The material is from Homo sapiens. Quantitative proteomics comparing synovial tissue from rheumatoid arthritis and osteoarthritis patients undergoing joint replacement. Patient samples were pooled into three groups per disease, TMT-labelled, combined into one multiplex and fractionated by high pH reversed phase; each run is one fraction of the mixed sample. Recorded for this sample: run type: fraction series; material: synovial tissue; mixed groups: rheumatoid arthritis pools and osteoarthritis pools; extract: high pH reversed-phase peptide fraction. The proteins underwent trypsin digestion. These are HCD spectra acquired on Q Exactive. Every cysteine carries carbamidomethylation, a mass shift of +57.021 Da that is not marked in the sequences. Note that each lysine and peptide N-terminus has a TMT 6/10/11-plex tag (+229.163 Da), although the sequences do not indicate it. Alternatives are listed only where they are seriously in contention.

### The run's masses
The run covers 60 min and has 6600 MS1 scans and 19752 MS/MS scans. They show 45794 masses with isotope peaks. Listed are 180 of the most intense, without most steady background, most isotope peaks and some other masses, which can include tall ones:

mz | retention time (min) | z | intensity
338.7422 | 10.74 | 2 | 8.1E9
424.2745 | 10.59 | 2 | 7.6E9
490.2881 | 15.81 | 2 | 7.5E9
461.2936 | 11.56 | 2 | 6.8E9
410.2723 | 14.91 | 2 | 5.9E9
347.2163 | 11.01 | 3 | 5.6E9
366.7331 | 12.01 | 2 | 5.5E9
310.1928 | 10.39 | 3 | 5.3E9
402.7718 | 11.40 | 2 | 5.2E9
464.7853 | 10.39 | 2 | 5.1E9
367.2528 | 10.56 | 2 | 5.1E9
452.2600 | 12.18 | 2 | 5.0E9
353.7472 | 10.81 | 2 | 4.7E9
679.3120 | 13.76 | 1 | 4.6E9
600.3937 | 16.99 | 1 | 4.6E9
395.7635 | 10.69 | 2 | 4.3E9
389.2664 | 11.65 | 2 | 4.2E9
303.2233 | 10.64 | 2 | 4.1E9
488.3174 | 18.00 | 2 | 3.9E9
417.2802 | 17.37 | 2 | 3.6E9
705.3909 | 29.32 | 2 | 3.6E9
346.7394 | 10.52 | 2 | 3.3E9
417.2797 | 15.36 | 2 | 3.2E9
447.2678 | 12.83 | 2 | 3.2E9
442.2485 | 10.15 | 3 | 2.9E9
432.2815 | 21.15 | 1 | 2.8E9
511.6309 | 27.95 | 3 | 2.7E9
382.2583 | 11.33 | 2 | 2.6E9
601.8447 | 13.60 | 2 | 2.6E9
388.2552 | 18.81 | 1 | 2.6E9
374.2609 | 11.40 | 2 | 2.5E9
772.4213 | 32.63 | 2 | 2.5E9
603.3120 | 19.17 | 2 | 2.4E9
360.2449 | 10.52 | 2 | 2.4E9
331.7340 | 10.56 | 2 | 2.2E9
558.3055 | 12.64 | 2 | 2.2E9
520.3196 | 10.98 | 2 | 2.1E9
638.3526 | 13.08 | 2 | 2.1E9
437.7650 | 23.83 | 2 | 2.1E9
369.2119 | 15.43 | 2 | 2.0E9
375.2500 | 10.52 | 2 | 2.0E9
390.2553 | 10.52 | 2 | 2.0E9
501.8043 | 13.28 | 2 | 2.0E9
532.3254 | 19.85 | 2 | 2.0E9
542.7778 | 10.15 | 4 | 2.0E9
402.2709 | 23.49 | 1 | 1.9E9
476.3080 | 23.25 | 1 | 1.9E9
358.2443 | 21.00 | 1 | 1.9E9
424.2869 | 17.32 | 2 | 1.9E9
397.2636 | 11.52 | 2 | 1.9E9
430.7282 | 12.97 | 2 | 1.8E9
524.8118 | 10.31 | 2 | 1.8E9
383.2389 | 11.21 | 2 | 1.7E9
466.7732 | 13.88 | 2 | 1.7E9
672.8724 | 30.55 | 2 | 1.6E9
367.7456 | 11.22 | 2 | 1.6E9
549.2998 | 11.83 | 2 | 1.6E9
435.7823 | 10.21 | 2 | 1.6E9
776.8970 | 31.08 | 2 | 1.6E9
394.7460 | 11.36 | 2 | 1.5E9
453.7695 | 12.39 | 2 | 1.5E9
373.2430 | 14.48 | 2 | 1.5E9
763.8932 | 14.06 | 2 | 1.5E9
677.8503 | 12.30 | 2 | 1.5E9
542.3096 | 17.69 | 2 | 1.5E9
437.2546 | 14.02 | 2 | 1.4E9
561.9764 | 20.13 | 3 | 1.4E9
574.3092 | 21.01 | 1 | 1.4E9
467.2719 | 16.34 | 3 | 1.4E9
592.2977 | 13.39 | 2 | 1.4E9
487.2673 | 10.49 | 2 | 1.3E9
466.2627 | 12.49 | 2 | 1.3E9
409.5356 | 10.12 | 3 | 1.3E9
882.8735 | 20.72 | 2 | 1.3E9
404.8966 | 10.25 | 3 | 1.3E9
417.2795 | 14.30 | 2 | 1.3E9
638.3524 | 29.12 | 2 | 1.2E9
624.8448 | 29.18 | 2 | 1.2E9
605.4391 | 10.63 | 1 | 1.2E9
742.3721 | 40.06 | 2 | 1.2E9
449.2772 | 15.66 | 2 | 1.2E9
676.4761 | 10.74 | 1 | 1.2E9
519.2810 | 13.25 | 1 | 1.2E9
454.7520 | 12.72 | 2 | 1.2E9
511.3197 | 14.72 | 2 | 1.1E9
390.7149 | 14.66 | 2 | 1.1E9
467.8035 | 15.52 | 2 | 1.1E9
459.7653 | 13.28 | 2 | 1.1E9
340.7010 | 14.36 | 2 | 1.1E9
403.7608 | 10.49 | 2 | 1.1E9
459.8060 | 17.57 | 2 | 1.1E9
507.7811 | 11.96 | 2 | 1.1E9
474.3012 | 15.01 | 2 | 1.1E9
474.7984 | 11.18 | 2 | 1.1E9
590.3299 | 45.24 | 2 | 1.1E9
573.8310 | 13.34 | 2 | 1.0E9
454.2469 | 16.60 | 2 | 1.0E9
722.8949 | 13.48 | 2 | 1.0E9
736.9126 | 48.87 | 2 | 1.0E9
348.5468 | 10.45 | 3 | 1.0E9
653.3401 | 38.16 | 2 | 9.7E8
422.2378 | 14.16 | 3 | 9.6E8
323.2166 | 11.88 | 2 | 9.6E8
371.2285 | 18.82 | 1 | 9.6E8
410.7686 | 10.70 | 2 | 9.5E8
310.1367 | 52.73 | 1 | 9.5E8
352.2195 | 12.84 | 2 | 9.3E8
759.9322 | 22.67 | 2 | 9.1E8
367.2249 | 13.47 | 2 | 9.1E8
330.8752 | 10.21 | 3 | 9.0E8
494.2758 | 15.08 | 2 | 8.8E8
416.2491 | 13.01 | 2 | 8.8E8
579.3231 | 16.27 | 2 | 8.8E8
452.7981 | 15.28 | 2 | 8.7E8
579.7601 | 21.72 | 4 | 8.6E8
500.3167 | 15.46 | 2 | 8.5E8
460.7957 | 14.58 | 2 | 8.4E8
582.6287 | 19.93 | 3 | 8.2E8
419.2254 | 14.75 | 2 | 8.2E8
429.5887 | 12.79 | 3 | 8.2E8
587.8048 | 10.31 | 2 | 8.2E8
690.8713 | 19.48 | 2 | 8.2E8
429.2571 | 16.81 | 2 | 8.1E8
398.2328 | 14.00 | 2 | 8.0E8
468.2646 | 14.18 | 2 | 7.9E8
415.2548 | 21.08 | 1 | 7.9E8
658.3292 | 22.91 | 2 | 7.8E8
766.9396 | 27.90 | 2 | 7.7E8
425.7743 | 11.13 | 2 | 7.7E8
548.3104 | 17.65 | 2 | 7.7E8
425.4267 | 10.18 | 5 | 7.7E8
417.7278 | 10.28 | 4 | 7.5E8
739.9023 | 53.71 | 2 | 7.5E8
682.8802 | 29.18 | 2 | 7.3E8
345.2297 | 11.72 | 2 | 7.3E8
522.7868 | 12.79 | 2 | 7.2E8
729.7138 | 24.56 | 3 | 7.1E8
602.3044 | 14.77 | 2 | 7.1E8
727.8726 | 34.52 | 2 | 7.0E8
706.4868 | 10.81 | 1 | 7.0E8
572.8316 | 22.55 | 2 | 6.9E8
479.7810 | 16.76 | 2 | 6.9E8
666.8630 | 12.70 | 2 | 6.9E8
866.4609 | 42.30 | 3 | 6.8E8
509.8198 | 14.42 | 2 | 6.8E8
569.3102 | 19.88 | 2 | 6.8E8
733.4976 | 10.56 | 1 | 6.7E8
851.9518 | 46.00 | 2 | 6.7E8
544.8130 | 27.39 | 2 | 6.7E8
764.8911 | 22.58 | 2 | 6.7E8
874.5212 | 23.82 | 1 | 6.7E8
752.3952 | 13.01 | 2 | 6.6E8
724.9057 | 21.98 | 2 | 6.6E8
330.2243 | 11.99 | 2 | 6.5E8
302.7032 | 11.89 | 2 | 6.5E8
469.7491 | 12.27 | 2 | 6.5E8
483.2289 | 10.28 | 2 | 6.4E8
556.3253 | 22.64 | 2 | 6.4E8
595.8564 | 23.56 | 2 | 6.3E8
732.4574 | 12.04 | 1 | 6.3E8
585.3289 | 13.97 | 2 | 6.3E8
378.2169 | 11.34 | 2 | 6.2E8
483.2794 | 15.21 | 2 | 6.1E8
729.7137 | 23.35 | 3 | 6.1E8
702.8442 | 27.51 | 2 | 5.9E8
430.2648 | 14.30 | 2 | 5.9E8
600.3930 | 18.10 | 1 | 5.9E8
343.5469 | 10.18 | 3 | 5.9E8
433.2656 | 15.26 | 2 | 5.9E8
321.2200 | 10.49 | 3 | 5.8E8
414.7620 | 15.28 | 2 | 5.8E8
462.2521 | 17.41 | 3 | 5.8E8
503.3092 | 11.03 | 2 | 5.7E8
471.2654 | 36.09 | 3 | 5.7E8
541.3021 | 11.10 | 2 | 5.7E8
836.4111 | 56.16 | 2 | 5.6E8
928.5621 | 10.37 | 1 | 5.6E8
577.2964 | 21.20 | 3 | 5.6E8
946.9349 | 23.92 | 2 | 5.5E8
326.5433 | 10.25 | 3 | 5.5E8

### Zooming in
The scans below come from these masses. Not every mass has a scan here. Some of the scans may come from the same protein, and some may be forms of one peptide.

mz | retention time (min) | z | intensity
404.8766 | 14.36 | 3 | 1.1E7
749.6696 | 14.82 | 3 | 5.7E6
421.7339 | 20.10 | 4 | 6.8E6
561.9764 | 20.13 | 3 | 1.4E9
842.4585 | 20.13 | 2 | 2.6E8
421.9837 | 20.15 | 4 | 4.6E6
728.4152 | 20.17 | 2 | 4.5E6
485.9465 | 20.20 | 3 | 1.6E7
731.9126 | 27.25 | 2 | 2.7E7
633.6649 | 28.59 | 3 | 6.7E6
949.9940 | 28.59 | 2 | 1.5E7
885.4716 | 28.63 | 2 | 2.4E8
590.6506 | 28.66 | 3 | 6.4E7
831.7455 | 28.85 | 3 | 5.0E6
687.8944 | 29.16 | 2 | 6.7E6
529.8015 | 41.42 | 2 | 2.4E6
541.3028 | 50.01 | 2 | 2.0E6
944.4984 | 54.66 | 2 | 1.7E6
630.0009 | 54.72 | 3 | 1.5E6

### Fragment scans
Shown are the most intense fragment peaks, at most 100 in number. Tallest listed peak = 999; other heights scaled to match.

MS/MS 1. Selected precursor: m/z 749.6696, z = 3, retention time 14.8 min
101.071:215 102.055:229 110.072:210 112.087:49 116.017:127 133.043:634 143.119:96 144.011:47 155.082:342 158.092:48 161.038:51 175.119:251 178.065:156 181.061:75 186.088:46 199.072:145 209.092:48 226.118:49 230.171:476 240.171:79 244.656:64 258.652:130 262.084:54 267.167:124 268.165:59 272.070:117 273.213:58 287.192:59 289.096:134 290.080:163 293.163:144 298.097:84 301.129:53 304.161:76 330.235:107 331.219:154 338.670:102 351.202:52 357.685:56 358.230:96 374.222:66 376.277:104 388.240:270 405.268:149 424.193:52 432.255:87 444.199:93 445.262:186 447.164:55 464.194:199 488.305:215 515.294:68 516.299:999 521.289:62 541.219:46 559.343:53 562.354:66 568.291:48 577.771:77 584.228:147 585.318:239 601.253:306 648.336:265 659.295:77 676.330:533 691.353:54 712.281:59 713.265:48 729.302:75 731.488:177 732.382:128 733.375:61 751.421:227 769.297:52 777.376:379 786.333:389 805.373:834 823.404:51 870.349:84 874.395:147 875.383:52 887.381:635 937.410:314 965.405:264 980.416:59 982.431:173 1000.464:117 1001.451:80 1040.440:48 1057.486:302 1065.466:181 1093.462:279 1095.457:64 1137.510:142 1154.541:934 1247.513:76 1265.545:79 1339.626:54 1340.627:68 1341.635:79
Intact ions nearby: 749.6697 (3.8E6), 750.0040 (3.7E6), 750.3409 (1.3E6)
Sequence: TGQCECQPGITGQHCER - 99%
From: Laminin subunit gamma-1 (LAMC1, P11047)
Ions assigned: 101.071 Q immonium, 102.055 E immonium, 110.072 H immonium, 112.087 R-NH3 immonium, 133.043 C(cam) immonium, 155.082 int(PG), 158.092 y(1)-NH3, 175.119 y(1), 186.088 int(GQ), 226.118 int(QP), 230.171 whole tag, 262.084 int(CE-CO), 268.165 int(PGI), 272.070 int(CE-H2O), 289.096 int(QC), 290.080 int(CE), 298.097 int(HC), 301.129 y(4)^2, 304.161 y(2), 331.219 b(1), 388.240 b(2), 424.193 int(TGQH), 444.199 y(7)^2, 447.164 y(3)-NH3, 464.194 y(3), 488.305 a(3), 516.299 b(3), 577.771 y(10)^2, 584.228 y(4)-NH3, 601.253 y(4), 648.336 a(4), 676.330 b(4), 712.281 y(5)-NH3, 777.376 a(5), 786.333 y(6), 805.373 b(5), 870.349 y(7)-NH3, 887.381 y(7), 937.410 a(6), 965.405 b(6), 1000.464 y(8), 1057.486 y(9), 1065.466 a(7), 1093.462 b(7), 1137.510 y(10)-NH3, 1154.541 y(10)

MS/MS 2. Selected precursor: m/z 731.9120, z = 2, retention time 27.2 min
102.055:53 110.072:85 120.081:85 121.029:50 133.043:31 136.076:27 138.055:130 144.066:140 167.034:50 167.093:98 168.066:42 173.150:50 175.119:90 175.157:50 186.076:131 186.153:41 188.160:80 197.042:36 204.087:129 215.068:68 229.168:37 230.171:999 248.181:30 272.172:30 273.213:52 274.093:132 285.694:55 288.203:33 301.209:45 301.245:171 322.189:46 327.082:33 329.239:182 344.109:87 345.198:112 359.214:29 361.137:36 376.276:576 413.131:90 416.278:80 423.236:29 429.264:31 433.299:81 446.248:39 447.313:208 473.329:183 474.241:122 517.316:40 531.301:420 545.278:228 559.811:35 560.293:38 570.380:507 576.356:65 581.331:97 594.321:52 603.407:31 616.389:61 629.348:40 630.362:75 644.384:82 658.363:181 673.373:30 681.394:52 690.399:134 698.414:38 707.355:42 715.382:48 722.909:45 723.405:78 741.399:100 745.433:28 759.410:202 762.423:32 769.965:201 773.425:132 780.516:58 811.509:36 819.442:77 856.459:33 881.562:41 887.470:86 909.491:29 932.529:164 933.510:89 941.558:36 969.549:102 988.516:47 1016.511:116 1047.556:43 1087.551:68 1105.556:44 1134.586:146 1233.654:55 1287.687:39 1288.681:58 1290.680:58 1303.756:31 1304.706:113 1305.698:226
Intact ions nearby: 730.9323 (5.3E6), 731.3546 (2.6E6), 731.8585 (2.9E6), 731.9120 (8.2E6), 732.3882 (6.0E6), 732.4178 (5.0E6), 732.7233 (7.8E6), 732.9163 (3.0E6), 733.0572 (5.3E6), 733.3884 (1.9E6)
Sequence: VSDLENEAK - 99%
From: Laminin subunit gamma-1 (LAMC1, P11047)
Ions assigned: 102.055 E immonium, 230.171 whole tag, 301.245 a(1), 329.239 b(1), 376.276 y(1), 447.313 y(2), 531.301 b(3), 576.356 y(3), 616.389 a(4), 644.384 b(4), 673.373 y(4)-NH3, 690.399 y(4), 722.909 precursor-H2O^2, 723.405 precursor-NH3^2, 745.433 a(5), 773.425 b(5), 819.442 y(5), 887.470 b(6), 932.529 y(6), 988.516 a(7), 1016.511 b(7), 1047.556 y(7), 1087.551 b(8), 1134.586 y(8)

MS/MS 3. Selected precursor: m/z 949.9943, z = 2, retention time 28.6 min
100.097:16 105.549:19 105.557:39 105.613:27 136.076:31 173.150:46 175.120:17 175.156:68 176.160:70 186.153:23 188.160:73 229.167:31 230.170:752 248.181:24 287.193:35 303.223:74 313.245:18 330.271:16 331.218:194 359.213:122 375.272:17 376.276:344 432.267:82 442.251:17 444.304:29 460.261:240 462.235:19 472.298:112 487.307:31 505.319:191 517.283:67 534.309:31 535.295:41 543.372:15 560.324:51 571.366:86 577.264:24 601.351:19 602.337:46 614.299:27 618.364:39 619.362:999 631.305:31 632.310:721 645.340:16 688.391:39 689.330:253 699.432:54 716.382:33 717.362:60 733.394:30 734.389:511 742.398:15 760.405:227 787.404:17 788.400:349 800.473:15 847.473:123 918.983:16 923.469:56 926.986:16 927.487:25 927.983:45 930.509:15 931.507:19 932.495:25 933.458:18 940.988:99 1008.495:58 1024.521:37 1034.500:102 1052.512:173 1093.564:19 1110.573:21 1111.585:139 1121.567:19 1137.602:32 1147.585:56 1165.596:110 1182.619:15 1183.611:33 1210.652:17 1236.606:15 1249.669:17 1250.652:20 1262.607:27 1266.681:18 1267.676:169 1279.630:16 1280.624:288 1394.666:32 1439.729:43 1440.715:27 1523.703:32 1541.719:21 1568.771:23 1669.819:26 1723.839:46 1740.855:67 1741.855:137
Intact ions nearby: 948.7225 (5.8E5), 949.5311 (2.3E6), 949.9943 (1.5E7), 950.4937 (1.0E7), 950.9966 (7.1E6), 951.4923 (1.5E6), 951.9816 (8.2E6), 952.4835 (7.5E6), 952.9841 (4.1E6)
Sequence: TEGDGVYTLN[+0.9840]NEK - 99%
From: Haptoglobin (HP, P00738)
Ions assigned: 136.076 Y immonium, 230.170 whole tag, 303.223 a(1), 331.218 b(1), 376.276 y(1), 432.267 a(2), 442.251 b(2)-H2O, 460.261 b(2), 487.307 y(2)-H2O, 505.319 y(2), 517.283 b(3), 601.351 y(3)-H2O, 602.337 y(3)-NH3, 614.299 b(4)-H2O, 619.362 y(3), 632.310 b(4), 689.330 b(5), 716.382 y(4)-H2O, 717.362 y(4)-NH3, 734.389 y(4), 760.405 a(6), 788.400 b(6), 847.473 y(5), 930.509 y(6)-H2O, 933.458 b(7)-H2O, 940.988 precursor-H2O^2, 1024.521 a(8), 1034.500 b(8)-H2O, 1052.512 b(8), 1093.564 y(7)-H2O, 1111.585 y(7), 1137.602 a(9), 1147.585 b(9)-H2O, 1165.596 b(9), 1210.652 y(8), 1249.669 y(9)-H2O, 1250.652 y(9)-NH3, 1262.607 b(10)-H2O, 1267.676 y(9), 1280.624 b(10), 1394.666 b(11), 1439.729 y(11), 1523.703 b(12), 1568.771 y(12)

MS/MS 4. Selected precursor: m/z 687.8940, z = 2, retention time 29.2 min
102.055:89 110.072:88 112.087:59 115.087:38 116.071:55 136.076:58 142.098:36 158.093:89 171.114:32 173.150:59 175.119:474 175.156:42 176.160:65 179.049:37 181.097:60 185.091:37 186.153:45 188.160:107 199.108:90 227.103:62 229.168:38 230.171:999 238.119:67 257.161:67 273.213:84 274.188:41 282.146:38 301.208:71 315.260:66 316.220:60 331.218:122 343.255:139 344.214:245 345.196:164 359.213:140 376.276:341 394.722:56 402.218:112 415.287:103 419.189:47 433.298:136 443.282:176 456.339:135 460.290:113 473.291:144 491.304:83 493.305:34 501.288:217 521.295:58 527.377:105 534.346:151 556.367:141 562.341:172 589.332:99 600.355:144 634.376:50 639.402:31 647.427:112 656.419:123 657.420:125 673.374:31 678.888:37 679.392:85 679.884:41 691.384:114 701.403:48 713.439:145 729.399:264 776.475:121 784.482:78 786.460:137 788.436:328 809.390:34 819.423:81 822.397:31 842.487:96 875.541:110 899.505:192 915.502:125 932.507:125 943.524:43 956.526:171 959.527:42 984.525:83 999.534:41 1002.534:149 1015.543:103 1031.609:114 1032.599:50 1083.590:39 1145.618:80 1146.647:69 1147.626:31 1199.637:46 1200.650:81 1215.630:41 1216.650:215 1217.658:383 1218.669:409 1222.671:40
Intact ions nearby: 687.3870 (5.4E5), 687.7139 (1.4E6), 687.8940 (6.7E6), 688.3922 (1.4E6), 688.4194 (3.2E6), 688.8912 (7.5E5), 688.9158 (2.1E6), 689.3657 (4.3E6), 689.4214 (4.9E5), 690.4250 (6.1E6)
Sequence: NVLTEESVVR - 99%
From: C5a anaphylatoxin chemotactic receptor 1 (C5AR1, P21730)
Ions assigned: 102.055 E immonium, 112.087 R-NH3 immonium, 158.093 y(1)-NH3, 175.119 y(1), 230.171 whole tag, 257.161 y(2)-NH3, 274.188 y(2), 316.220 a(1), 344.214 b(1), 415.287 a(2), 443.282 b(2), 460.290 y(4), 556.367 b(3), 589.332 y(5), 639.402 b(4)-H2O, 657.420 b(4), 678.888 precursor-H2O^2, 786.460 b(5), 819.423 y(7), 915.502 b(6), 932.507 y(8), 984.525 b(7)-H2O, 1002.534 b(7), 1083.590 b(8)-H2O

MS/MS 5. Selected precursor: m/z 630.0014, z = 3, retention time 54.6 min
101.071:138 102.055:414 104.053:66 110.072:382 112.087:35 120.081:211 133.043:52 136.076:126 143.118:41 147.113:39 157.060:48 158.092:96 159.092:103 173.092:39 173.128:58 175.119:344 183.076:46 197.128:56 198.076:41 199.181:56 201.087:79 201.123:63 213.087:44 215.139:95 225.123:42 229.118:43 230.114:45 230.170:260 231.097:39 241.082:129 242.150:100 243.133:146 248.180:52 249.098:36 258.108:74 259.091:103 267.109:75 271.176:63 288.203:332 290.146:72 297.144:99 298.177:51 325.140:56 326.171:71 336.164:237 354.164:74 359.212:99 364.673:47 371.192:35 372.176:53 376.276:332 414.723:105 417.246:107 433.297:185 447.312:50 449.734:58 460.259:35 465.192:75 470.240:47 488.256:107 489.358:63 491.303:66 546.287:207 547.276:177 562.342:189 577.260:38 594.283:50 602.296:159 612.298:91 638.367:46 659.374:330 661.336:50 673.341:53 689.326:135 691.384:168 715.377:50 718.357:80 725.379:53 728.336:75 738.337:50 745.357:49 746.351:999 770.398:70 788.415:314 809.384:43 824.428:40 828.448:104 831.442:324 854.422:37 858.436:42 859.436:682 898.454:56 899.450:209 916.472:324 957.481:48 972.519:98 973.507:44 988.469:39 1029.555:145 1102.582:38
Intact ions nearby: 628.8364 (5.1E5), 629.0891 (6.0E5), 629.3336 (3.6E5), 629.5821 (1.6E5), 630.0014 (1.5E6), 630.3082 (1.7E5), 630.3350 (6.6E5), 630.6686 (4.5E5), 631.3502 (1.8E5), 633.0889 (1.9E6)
Sequence: EENSGLLQELEELR - 99%
From: CAP-Gly domain-containing linker protein 1 (CLIP1, P30622)
Ions assigned: 101.071 Q immonium, 102.055 E immonium, 112.087 R-NH3 immonium, 158.092 y(1)-NH3, 175.119 y(1), 215.139 int(EL-CO), 225.123 int(EL-H2O), 230.114 int(QE-CO), 230.170 whole tag, 231.097 int(EE-CO), 241.082 int(EE-H2O), 242.150 int(LQ), 243.133 int(EL), 258.108 int(QE), 259.091 int(EE), 271.176 y(2)-NH3, 288.203 y(2), 354.164 int(ELE-H2O), 359.212 b(1), 371.192 int(LQE), 372.176 int(ELE), 417.246 y(3), 449.734 y(7)-H2O^2, 460.259 a(2), 470.240 b(2)-H2O, 488.256 b(2), 546.287 y(4), 602.296 b(3), 659.374 y(5), 661.336 a(4), 689.326 b(4), 718.357 a(5), 728.336 b(5)-H2O, 746.351 b(5), 770.398 y(6)-H2O, 788.415 y(6), 831.442 a(6), 859.436 b(6), 898.454 y(7)-H2O, 899.450 y(7)-NH3, 916.472 y(7), 972.519 b(7), 1029.555 y(8)

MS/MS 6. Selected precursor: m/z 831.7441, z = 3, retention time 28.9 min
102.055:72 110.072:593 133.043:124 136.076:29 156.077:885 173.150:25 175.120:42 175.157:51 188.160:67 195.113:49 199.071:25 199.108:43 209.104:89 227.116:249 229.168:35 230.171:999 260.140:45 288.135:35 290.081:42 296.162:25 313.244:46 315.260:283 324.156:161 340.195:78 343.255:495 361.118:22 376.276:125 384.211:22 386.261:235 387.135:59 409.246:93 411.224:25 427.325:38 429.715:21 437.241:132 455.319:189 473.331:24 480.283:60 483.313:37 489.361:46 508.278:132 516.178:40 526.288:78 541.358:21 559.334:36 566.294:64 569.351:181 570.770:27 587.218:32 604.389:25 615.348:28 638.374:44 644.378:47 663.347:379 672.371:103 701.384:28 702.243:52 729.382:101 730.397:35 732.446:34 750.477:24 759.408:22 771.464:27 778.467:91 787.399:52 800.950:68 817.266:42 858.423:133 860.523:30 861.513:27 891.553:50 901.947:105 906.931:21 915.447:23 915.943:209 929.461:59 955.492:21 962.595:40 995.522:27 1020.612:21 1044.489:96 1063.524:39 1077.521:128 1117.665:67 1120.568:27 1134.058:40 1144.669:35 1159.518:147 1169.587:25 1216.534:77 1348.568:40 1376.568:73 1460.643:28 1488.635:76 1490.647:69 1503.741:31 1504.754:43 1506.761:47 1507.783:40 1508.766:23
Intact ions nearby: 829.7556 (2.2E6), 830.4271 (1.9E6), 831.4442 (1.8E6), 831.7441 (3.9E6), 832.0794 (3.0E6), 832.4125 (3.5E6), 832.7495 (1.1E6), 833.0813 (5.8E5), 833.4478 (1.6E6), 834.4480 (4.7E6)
Sequence: LPECEADDGCPKPPEIAH - 99%
From: Haptoglobin (HP, P00738)
Ions assigned: 102.055 E immonium, 110.072 H immonium, 133.043 C(cam) immonium, 156.077 y(1), 195.113 int(PP), 209.104 y(2)-H2O, 227.116 y(2), 230.171 whole tag, 290.081 int(EC), 315.260 a(1), 324.156 int(PPE), 340.195 y(3), 343.255 b(1), 361.118 int(CEA), 387.135 int(PEC), 411.224 int(PEIA), 427.325 int(PK-CO), 437.241 int(PPEI), 455.319 int(PK), 508.278 int(PPEIA), 516.178 int(PECE), 541.358 a(3), 559.334 y(8)^2, 566.294 y(5), 569.351 b(3), 587.218 int(PECEA), 615.348 int(CPK), 663.347 y(6), 672.371 int(GCPK), 701.384 a(4), 702.243 int(PECEAD), 729.382 b(4), 778.467 int(PKPPE), 858.423 b(5), 891.553 int(PKPPEI), 906.931 b(12)-H2O^2, 915.943 b(12)^2, 929.461 b(6), 1020.612 y(7), 1044.489 b(7), 1077.521 b(15)^2, 1117.665 y(8), 1134.058 b(16)^2, 1159.518 b(8), 1169.587 b(17)^2, 1216.534 b(9), 1348.568 a(10), 1376.568 b(10)

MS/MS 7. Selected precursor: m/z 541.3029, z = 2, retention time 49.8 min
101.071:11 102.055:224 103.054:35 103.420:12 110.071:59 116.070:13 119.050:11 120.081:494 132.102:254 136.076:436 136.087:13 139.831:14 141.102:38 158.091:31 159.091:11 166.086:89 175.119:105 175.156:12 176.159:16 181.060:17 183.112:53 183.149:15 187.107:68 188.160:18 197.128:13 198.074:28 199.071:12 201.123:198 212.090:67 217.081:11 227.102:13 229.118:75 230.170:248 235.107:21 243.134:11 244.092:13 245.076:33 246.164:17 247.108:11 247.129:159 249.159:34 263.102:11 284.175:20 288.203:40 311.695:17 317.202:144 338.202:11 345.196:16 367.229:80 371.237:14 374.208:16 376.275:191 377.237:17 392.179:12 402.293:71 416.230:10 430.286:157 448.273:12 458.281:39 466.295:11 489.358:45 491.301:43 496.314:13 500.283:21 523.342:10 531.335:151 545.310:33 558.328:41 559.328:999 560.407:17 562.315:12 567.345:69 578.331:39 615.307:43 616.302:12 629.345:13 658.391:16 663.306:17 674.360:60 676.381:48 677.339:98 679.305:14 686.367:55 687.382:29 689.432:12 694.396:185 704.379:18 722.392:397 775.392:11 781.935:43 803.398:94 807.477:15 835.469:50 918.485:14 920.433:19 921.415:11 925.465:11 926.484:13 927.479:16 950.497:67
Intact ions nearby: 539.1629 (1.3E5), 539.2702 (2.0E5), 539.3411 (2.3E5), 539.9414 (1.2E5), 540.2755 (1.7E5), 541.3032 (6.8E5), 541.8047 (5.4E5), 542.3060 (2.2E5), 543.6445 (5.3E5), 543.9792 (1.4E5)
Sequence: SLEYLDL - 95%
From: Lumican (LUM, P51884) (or a close relative)
Ions assigned: 102.055 E immonium, 132.102 y(1), 136.076 Y immonium, 229.118 y(2)-H2O, 230.170 whole tag, 243.134 int(LE), 247.129 y(2), 317.202 b(1), 392.179 int(YLD), 402.293 a(2), 430.286 b(2), 531.335 a(3), 559.328 b(3), 694.396 a(4), 704.379 b(4)-H2O, 722.392 b(4), 807.477 a(5), 835.469 b(5), 950.497 b(6)

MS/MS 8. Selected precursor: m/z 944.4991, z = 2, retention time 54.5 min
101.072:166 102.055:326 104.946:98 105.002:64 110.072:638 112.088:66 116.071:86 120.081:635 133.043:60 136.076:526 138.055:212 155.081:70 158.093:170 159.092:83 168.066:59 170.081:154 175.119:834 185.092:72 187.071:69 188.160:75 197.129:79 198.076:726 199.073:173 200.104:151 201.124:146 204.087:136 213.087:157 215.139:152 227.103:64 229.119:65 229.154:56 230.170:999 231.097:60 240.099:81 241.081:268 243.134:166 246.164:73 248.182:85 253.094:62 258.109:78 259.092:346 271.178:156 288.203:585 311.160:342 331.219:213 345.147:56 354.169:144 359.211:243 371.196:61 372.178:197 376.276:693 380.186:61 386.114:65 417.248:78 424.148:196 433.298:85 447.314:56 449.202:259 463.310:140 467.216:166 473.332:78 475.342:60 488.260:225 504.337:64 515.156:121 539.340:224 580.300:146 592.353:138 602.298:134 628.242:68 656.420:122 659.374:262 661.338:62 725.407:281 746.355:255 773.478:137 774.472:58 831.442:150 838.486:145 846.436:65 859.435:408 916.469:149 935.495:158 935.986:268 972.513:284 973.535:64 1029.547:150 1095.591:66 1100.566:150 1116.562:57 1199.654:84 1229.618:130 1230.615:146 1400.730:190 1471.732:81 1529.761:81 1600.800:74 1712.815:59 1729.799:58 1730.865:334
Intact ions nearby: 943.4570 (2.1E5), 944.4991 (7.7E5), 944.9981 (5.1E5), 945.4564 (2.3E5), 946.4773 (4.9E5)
Same neutral mass as scan 5, at another charge and at about the same time. Shared peaks include that scan's b(6), b(7), y(1), y(2), y(3), y(5), y(7) and y(8).
Sequence: EENSGLLQELEELR - 99%
From: CAP-Gly domain-containing linker protein 1 (CLIP1, P30622)
Ions assigned: 101.072 Q immonium, 102.055 E immonium, 112.088 R-NH3 immonium, 158.093 y(1)-NH3, 175.119 y(1), 230.170 whole tag, 271.178 y(2)-NH3, 288.203 y(2), 331.219 a(1), 359.211 b(1), 372.178 int(ELE), 417.248 y(3), 488.260 b(2), 602.298 b(3), 659.374 y(5), 746.355 b(5), 831.442 a(6), 859.435 b(6), 916.469 y(7), 935.495 precursor-H2O^2, 935.986 precursor-NH3^2, 972.513 b(7), 1029.547 y(8), 1100.566 b(8), 1199.654 y(10), 1229.618 b(9), 1230.615 b(9) 13C, 1400.730 y(12), 1471.732 b(11), 1529.761 y(13), 1600.800 b(12)

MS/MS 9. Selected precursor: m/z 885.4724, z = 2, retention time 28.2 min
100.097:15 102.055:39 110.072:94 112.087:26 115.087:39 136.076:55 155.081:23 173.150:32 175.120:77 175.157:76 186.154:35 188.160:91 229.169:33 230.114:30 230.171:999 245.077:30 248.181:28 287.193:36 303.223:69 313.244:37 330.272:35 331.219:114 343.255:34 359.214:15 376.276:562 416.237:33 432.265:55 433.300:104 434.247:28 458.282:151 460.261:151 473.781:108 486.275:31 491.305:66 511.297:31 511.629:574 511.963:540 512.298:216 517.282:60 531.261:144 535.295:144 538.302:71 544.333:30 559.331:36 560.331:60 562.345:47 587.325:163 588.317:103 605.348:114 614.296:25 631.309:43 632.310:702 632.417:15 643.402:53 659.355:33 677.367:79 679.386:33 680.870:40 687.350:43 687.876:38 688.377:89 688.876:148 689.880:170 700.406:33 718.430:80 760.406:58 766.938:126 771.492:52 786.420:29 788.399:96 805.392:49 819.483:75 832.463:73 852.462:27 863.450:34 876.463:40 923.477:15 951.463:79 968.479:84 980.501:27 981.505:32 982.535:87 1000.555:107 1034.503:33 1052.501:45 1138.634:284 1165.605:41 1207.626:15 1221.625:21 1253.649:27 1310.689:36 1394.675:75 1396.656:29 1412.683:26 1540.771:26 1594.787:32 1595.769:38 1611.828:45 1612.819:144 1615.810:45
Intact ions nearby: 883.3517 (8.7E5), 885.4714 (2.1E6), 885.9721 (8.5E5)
Sequence: TEGDGVYTLNDK - 99%
From: Haptoglobin (HP, P00738) (or a close relative)
Ions assigned: 102.055 E immonium, 136.076 Y immonium, 230.171 whole tag, 303.223 a(1), 331.219 b(1), 376.276 y(1), 432.265 a(2), 460.261 b(2), 491.305 y(2), 517.282 b(3), 588.317 y(3)-NH3, 605.348 y(3), 614.296 b(4)-H2O, 632.310 b(4), 718.430 y(4), 760.406 a(6), 788.399 b(6), 819.483 y(5), 876.463 precursor-H2O^2, 951.463 b(7), 982.535 y(6), 1034.503 b(8)-H2O, 1052.501 b(8), 1138.634 y(8), 1165.605 b(9), 1253.649 y(9), 1310.689 y(10), 1394.675 b(11)

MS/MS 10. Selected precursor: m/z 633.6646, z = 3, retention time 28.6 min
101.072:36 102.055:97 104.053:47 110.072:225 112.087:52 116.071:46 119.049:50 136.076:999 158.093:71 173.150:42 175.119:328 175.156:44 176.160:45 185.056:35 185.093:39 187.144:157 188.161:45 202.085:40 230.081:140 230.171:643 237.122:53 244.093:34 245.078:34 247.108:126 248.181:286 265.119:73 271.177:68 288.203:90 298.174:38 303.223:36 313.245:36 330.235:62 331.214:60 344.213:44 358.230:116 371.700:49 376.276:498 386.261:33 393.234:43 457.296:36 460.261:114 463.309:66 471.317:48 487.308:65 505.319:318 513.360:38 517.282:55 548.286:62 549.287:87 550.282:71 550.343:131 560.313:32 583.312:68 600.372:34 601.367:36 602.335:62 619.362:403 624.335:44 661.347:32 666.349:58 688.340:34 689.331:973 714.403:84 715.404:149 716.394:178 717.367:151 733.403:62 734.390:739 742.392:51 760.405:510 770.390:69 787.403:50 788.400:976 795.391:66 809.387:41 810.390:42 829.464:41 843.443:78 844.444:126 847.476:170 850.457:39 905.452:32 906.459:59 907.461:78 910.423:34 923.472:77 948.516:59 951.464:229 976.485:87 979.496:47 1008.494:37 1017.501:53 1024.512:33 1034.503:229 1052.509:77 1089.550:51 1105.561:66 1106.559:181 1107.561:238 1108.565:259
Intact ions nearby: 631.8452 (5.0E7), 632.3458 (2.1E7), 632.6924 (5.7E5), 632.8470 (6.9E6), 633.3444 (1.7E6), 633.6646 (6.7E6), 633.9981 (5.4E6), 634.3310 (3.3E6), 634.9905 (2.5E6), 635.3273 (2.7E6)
Same neutral mass as scan 3, at another charge and at about the same time. Recurring here: that scan's b(5), b(6), b(8), y(1), y(2), y(3), y(4) and y(5).
Sequence: TEGDGVYTLN[+0.9840]NEK - 99%
From: Haptoglobin (HP, P00738)
Ions assigned: 102.055 E immonium, 136.076 Y immonium, 230.171 whole tag, 237.122 int(YT-CO), 244.093 int(NE), 247.108 int(YT-H2O), 265.119 int(YT), 303.223 a(1), 376.276 y(1), 460.261 b(2), 487.308 y(2)-H2O, 505.319 y(2), 517.282 b(3), 602.335 y(3)-NH3, 619.362 y(3), 689.331 b(5), 717.367 y(4)-NH3, 734.390 y(4), 760.405 a(6), 770.390 b(6)-H2O, 788.400 b(6), 829.464 y(5)-H2O, 847.476 y(5), 923.472 a(7), 948.516 y(6), 951.464 b(7), 1024.512 a(8), 1034.503 b(8)-H2O, 1052.509 b(8)

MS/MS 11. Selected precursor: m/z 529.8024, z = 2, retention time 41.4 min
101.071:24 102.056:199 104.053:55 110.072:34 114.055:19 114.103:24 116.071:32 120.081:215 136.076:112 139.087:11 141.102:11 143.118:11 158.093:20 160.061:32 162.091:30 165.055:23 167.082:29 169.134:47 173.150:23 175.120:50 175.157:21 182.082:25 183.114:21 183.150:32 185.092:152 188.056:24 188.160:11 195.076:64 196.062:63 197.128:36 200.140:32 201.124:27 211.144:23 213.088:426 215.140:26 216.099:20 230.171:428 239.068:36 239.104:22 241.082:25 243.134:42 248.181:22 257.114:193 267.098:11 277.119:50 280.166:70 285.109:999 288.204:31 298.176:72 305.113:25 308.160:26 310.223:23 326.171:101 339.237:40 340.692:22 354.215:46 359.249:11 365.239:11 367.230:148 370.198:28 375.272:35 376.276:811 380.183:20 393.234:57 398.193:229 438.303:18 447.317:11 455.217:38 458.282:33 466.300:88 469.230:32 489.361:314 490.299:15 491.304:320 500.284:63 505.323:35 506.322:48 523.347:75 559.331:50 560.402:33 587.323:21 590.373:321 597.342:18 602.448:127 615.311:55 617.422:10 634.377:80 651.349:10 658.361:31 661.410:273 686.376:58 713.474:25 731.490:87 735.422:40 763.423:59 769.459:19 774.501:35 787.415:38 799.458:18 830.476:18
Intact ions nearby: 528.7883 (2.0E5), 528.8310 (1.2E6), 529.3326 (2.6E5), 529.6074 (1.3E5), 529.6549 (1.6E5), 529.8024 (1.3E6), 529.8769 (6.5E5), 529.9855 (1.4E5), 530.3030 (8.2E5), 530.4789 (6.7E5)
Sequence: no reliable match

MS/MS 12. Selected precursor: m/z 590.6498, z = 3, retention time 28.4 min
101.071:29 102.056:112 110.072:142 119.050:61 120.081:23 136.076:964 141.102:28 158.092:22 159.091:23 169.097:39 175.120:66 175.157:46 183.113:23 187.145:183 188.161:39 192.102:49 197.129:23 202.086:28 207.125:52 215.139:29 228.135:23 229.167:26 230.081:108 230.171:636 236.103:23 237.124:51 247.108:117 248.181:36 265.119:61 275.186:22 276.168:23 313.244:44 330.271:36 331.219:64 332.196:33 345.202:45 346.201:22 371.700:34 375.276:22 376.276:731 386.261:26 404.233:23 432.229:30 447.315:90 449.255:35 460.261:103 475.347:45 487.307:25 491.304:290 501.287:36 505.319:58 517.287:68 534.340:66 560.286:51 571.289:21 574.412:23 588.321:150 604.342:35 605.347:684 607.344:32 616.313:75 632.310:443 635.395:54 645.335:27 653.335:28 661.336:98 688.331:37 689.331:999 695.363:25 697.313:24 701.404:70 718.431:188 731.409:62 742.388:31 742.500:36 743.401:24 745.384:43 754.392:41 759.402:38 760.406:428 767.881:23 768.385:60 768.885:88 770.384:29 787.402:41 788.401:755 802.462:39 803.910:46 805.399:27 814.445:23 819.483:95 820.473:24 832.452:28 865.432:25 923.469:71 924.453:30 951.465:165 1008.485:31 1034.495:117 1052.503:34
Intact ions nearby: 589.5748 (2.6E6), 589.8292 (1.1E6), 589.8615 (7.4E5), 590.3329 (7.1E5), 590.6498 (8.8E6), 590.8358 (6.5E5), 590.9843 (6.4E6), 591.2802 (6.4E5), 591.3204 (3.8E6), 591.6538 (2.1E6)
Same neutral mass as scan 9, at another charge and at about the same time. Recurring here: that scan's b(6), b(7), b(8), y(1), y(2), y(3), y(4) and y(5).
Sequence: TEGDGVYTLNDK - 99%
From: Haptoglobin (HP, P00738) (or a close relative)
Ions assigned: 102.056 E immonium, 136.076 Y immonium, 187.145 int(TL-CO), 197.129 int(TL-H2O), 215.139 int(TL), 228.135 int(LN), 230.171 whole tag, 237.124 int(YT-CO), 247.108 int(YT-H2O), 265.119 int(YT), 331.219 b(1), 376.276 y(1), 460.261 b(2), 491.304 y(2), 517.287 b(3), 588.321 y(3)-NH3, 605.347 y(3), 632.310 b(4), 661.336 a(5), 689.331 b(5), 701.404 y(4)-NH3, 718.431 y(4), 760.406 a(6), 770.384 b(6)-H2O, 788.401 b(6), 819.483 y(5), 923.469 a(7), 951.465 b(7), 1034.495 b(8)-H2O, 1052.503 b(8)

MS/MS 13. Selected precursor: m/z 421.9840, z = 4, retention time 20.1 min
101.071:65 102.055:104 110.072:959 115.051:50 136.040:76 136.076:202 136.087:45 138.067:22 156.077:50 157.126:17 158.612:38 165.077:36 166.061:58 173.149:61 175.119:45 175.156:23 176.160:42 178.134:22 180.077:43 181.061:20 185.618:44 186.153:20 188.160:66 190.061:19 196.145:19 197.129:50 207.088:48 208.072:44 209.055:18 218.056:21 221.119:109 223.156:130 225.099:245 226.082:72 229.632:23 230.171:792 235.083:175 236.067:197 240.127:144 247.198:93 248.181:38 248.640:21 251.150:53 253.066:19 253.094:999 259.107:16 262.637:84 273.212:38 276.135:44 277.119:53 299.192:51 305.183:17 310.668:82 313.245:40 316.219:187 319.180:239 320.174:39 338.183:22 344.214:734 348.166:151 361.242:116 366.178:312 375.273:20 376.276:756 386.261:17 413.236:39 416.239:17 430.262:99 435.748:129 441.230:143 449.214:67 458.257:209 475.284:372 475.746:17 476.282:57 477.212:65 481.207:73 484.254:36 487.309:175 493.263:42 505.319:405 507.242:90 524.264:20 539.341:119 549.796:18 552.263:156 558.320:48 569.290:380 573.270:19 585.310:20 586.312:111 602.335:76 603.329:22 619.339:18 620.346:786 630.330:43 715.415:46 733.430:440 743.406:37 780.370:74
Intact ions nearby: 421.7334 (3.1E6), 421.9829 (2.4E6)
Sequence: NNQIDHIDEK isolated at M+1 - 99%
From: Lumican (LUM, P51884)
Ions assigned: 101.071 Q immonium, 102.055 E immonium, 110.072 H immonium, 223.156 int(HI-CO), 225.099 int(DH-CO), 230.171 whole tag, 251.150 int(HI), 253.094 int(DH), 316.219 a(1), 344.214 b(1), 366.178 int(IDH), 376.276 y(1), 430.262 a(2), 435.748 y(5)^2, 441.230 b(2)-NH3, 458.257 b(2), 481.207 int(DHID), 484.254 y(6)-H2O^2, 487.309 y(2)-H2O, 493.263 y(6)^2, 505.319 y(2), 558.320 a(3), 569.290 b(3)-NH3, 586.312 b(3), 602.335 y(3)-H2O, 620.346 y(3), 715.415 y(4)-H2O, 733.430 y(4)

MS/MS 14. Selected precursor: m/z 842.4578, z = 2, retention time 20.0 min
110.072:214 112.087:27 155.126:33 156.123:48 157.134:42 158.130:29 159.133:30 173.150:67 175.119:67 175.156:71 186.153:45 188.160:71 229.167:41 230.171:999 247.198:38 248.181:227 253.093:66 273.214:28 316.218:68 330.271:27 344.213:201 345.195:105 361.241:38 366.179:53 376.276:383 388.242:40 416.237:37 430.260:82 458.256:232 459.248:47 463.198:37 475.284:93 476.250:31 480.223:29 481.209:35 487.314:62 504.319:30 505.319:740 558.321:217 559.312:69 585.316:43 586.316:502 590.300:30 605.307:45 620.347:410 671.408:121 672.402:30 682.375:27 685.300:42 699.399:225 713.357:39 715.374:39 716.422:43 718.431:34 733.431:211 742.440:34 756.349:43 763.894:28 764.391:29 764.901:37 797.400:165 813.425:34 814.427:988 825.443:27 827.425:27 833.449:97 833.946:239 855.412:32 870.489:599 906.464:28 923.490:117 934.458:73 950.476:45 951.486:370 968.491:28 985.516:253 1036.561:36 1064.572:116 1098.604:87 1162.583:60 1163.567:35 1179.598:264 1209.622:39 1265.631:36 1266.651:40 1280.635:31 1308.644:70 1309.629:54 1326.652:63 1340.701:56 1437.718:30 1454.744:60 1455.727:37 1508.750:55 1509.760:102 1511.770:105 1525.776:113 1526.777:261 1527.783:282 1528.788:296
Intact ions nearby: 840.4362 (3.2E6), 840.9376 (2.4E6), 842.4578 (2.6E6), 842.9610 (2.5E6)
Sequence: NNQIDHIDEK - 99%
From: Lumican (LUM, P51884)
Ions assigned: 110.072 H immonium, 230.171 whole tag, 253.093 int(DH), 316.218 a(1), 344.213 b(1), 366.179 int(IDH), 376.276 y(1), 430.260 a(2), 458.256 b(2), 476.250 b(6)^2, 487.314 y(2)-H2O, 505.319 y(2), 558.321 a(3), 586.316 b(3), 590.300 b(8)^2, 620.347 y(3), 671.408 a(4), 682.375 b(4)-NH3, 699.399 b(4), 733.431 y(4), 797.400 b(5)-NH3, 814.427 b(5), 833.449 precursor-H2O^2, 833.946 precursor-NH3^2, 870.489 y(5), 923.490 a(6), 934.458 b(6)-NH3, 951.486 b(6), 968.491 y(6)-NH3, 985.516 y(6), 1064.572 b(7), 1098.604 y(7), 1179.598 b(8), 1209.622 y(8)-NH3, 1308.644 b(9), 1340.701 y(9)

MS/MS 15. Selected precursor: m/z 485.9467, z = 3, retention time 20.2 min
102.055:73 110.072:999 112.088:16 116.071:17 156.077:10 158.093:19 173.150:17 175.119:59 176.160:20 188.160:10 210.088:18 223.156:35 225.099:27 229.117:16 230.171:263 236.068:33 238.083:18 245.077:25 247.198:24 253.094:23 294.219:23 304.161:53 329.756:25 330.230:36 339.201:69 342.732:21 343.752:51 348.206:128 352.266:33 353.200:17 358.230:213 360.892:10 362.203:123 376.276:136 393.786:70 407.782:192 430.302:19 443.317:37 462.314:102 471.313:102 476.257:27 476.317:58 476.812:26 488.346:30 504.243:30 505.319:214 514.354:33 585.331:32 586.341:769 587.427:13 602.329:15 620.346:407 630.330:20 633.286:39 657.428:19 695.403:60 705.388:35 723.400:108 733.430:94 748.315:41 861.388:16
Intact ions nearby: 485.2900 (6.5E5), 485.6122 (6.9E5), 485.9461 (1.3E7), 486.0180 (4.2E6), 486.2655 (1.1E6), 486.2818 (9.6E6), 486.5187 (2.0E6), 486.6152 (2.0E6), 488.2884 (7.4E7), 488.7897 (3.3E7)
Against scan 14, this peptide measures about 228.08 Da lighter. Shared peaks include scan 14's y(1), y(2), y(3) and y(4). Moved by the same mass, divided by the ion's charge: that scan's b(3) to 358.230 (b(1) here), b(4) to 471.313 (b(2) here), b(5) to 586.341 (b(3) here), b(6) to 723.400 (b(4) here), b(6)^2 to 362.203 (b(4)^2 here).
Sequence: QIDHIDEK - 99%
From: Lumican (LUM, P51884)
Ions assigned: 102.055 E immonium, 110.072 H immonium, 225.099 int(DH-CO), 229.117 int(ID), 230.171 whole tag, 245.077 int(DE), 253.094 int(DH), 353.200 b(4)-H2O^2, 358.230 b(1), 362.203 b(4)^2, 376.276 y(1), 443.317 a(2), 471.313 b(2), 476.257 b(6)^2, 505.319 y(2), 586.341 b(3), 620.346 y(3), 695.403 a(4), 705.388 b(4)-H2O, 723.400 b(4), 733.430 y(4)

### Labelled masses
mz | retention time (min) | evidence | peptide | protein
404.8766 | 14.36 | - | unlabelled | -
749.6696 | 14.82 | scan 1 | TGQCECQPGITGQHCER | LAMC1
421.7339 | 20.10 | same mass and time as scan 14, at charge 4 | NNQIDHIDEK | LUM
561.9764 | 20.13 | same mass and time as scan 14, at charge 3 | NNQIDHIDEK | LUM
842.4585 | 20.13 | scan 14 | NNQIDHIDEK | LUM
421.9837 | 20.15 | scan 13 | NNQIDHIDEK isolated at M+1 | LUM
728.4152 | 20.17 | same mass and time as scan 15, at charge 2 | QIDHIDEK | LUM
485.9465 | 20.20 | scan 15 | QIDHIDEK | LUM
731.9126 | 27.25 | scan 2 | VSDLENEAK | LAMC1
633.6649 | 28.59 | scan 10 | TEGDGVYTLN[+0.9840]NEK | HP
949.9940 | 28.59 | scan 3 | TEGDGVYTLN[+0.9840]NEK | HP
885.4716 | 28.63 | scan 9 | TEGDGVYTLNDK | HP (or a close relative)
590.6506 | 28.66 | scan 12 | TEGDGVYTLNDK | HP (or a close relative)
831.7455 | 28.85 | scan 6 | LPECEADDGCPKPPEIAH | HP
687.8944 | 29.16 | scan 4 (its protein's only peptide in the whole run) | NVLTEESVVR | C5AR1 (rests on one peptide)
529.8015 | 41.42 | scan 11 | unlabelled | -
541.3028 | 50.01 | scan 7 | SLEYLDL | LUM (or a close relative)
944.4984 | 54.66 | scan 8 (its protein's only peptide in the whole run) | EENSGLLQELEELR | CLIP1 (rests on one peptide)
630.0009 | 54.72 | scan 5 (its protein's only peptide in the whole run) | EENSGLLQELEELR | CLIP1 (rests on one peptide)

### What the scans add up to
- Scans 1 and 2: 2 peptides of Laminin subunit gamma-1 (LAMC1, P11047). These scans cover residues 951-967 and 1558-1566 of its 1609 residues.
- Scans 3, 6, 9, 10 and 12: 3 peptides of Haptoglobin (HP, P00738). These scans cover residues 60-71, 83-100 and 119-131 of its 406 residues. 1 of the peptides could also come from a close relative.
- Scans 7, 13, 14 and 15: 3 peptides of Lumican (LUM, P51884). These scans cover residues 75-84 and 185-191 of its 338 residues. 1 of the peptides could also come from a close relative.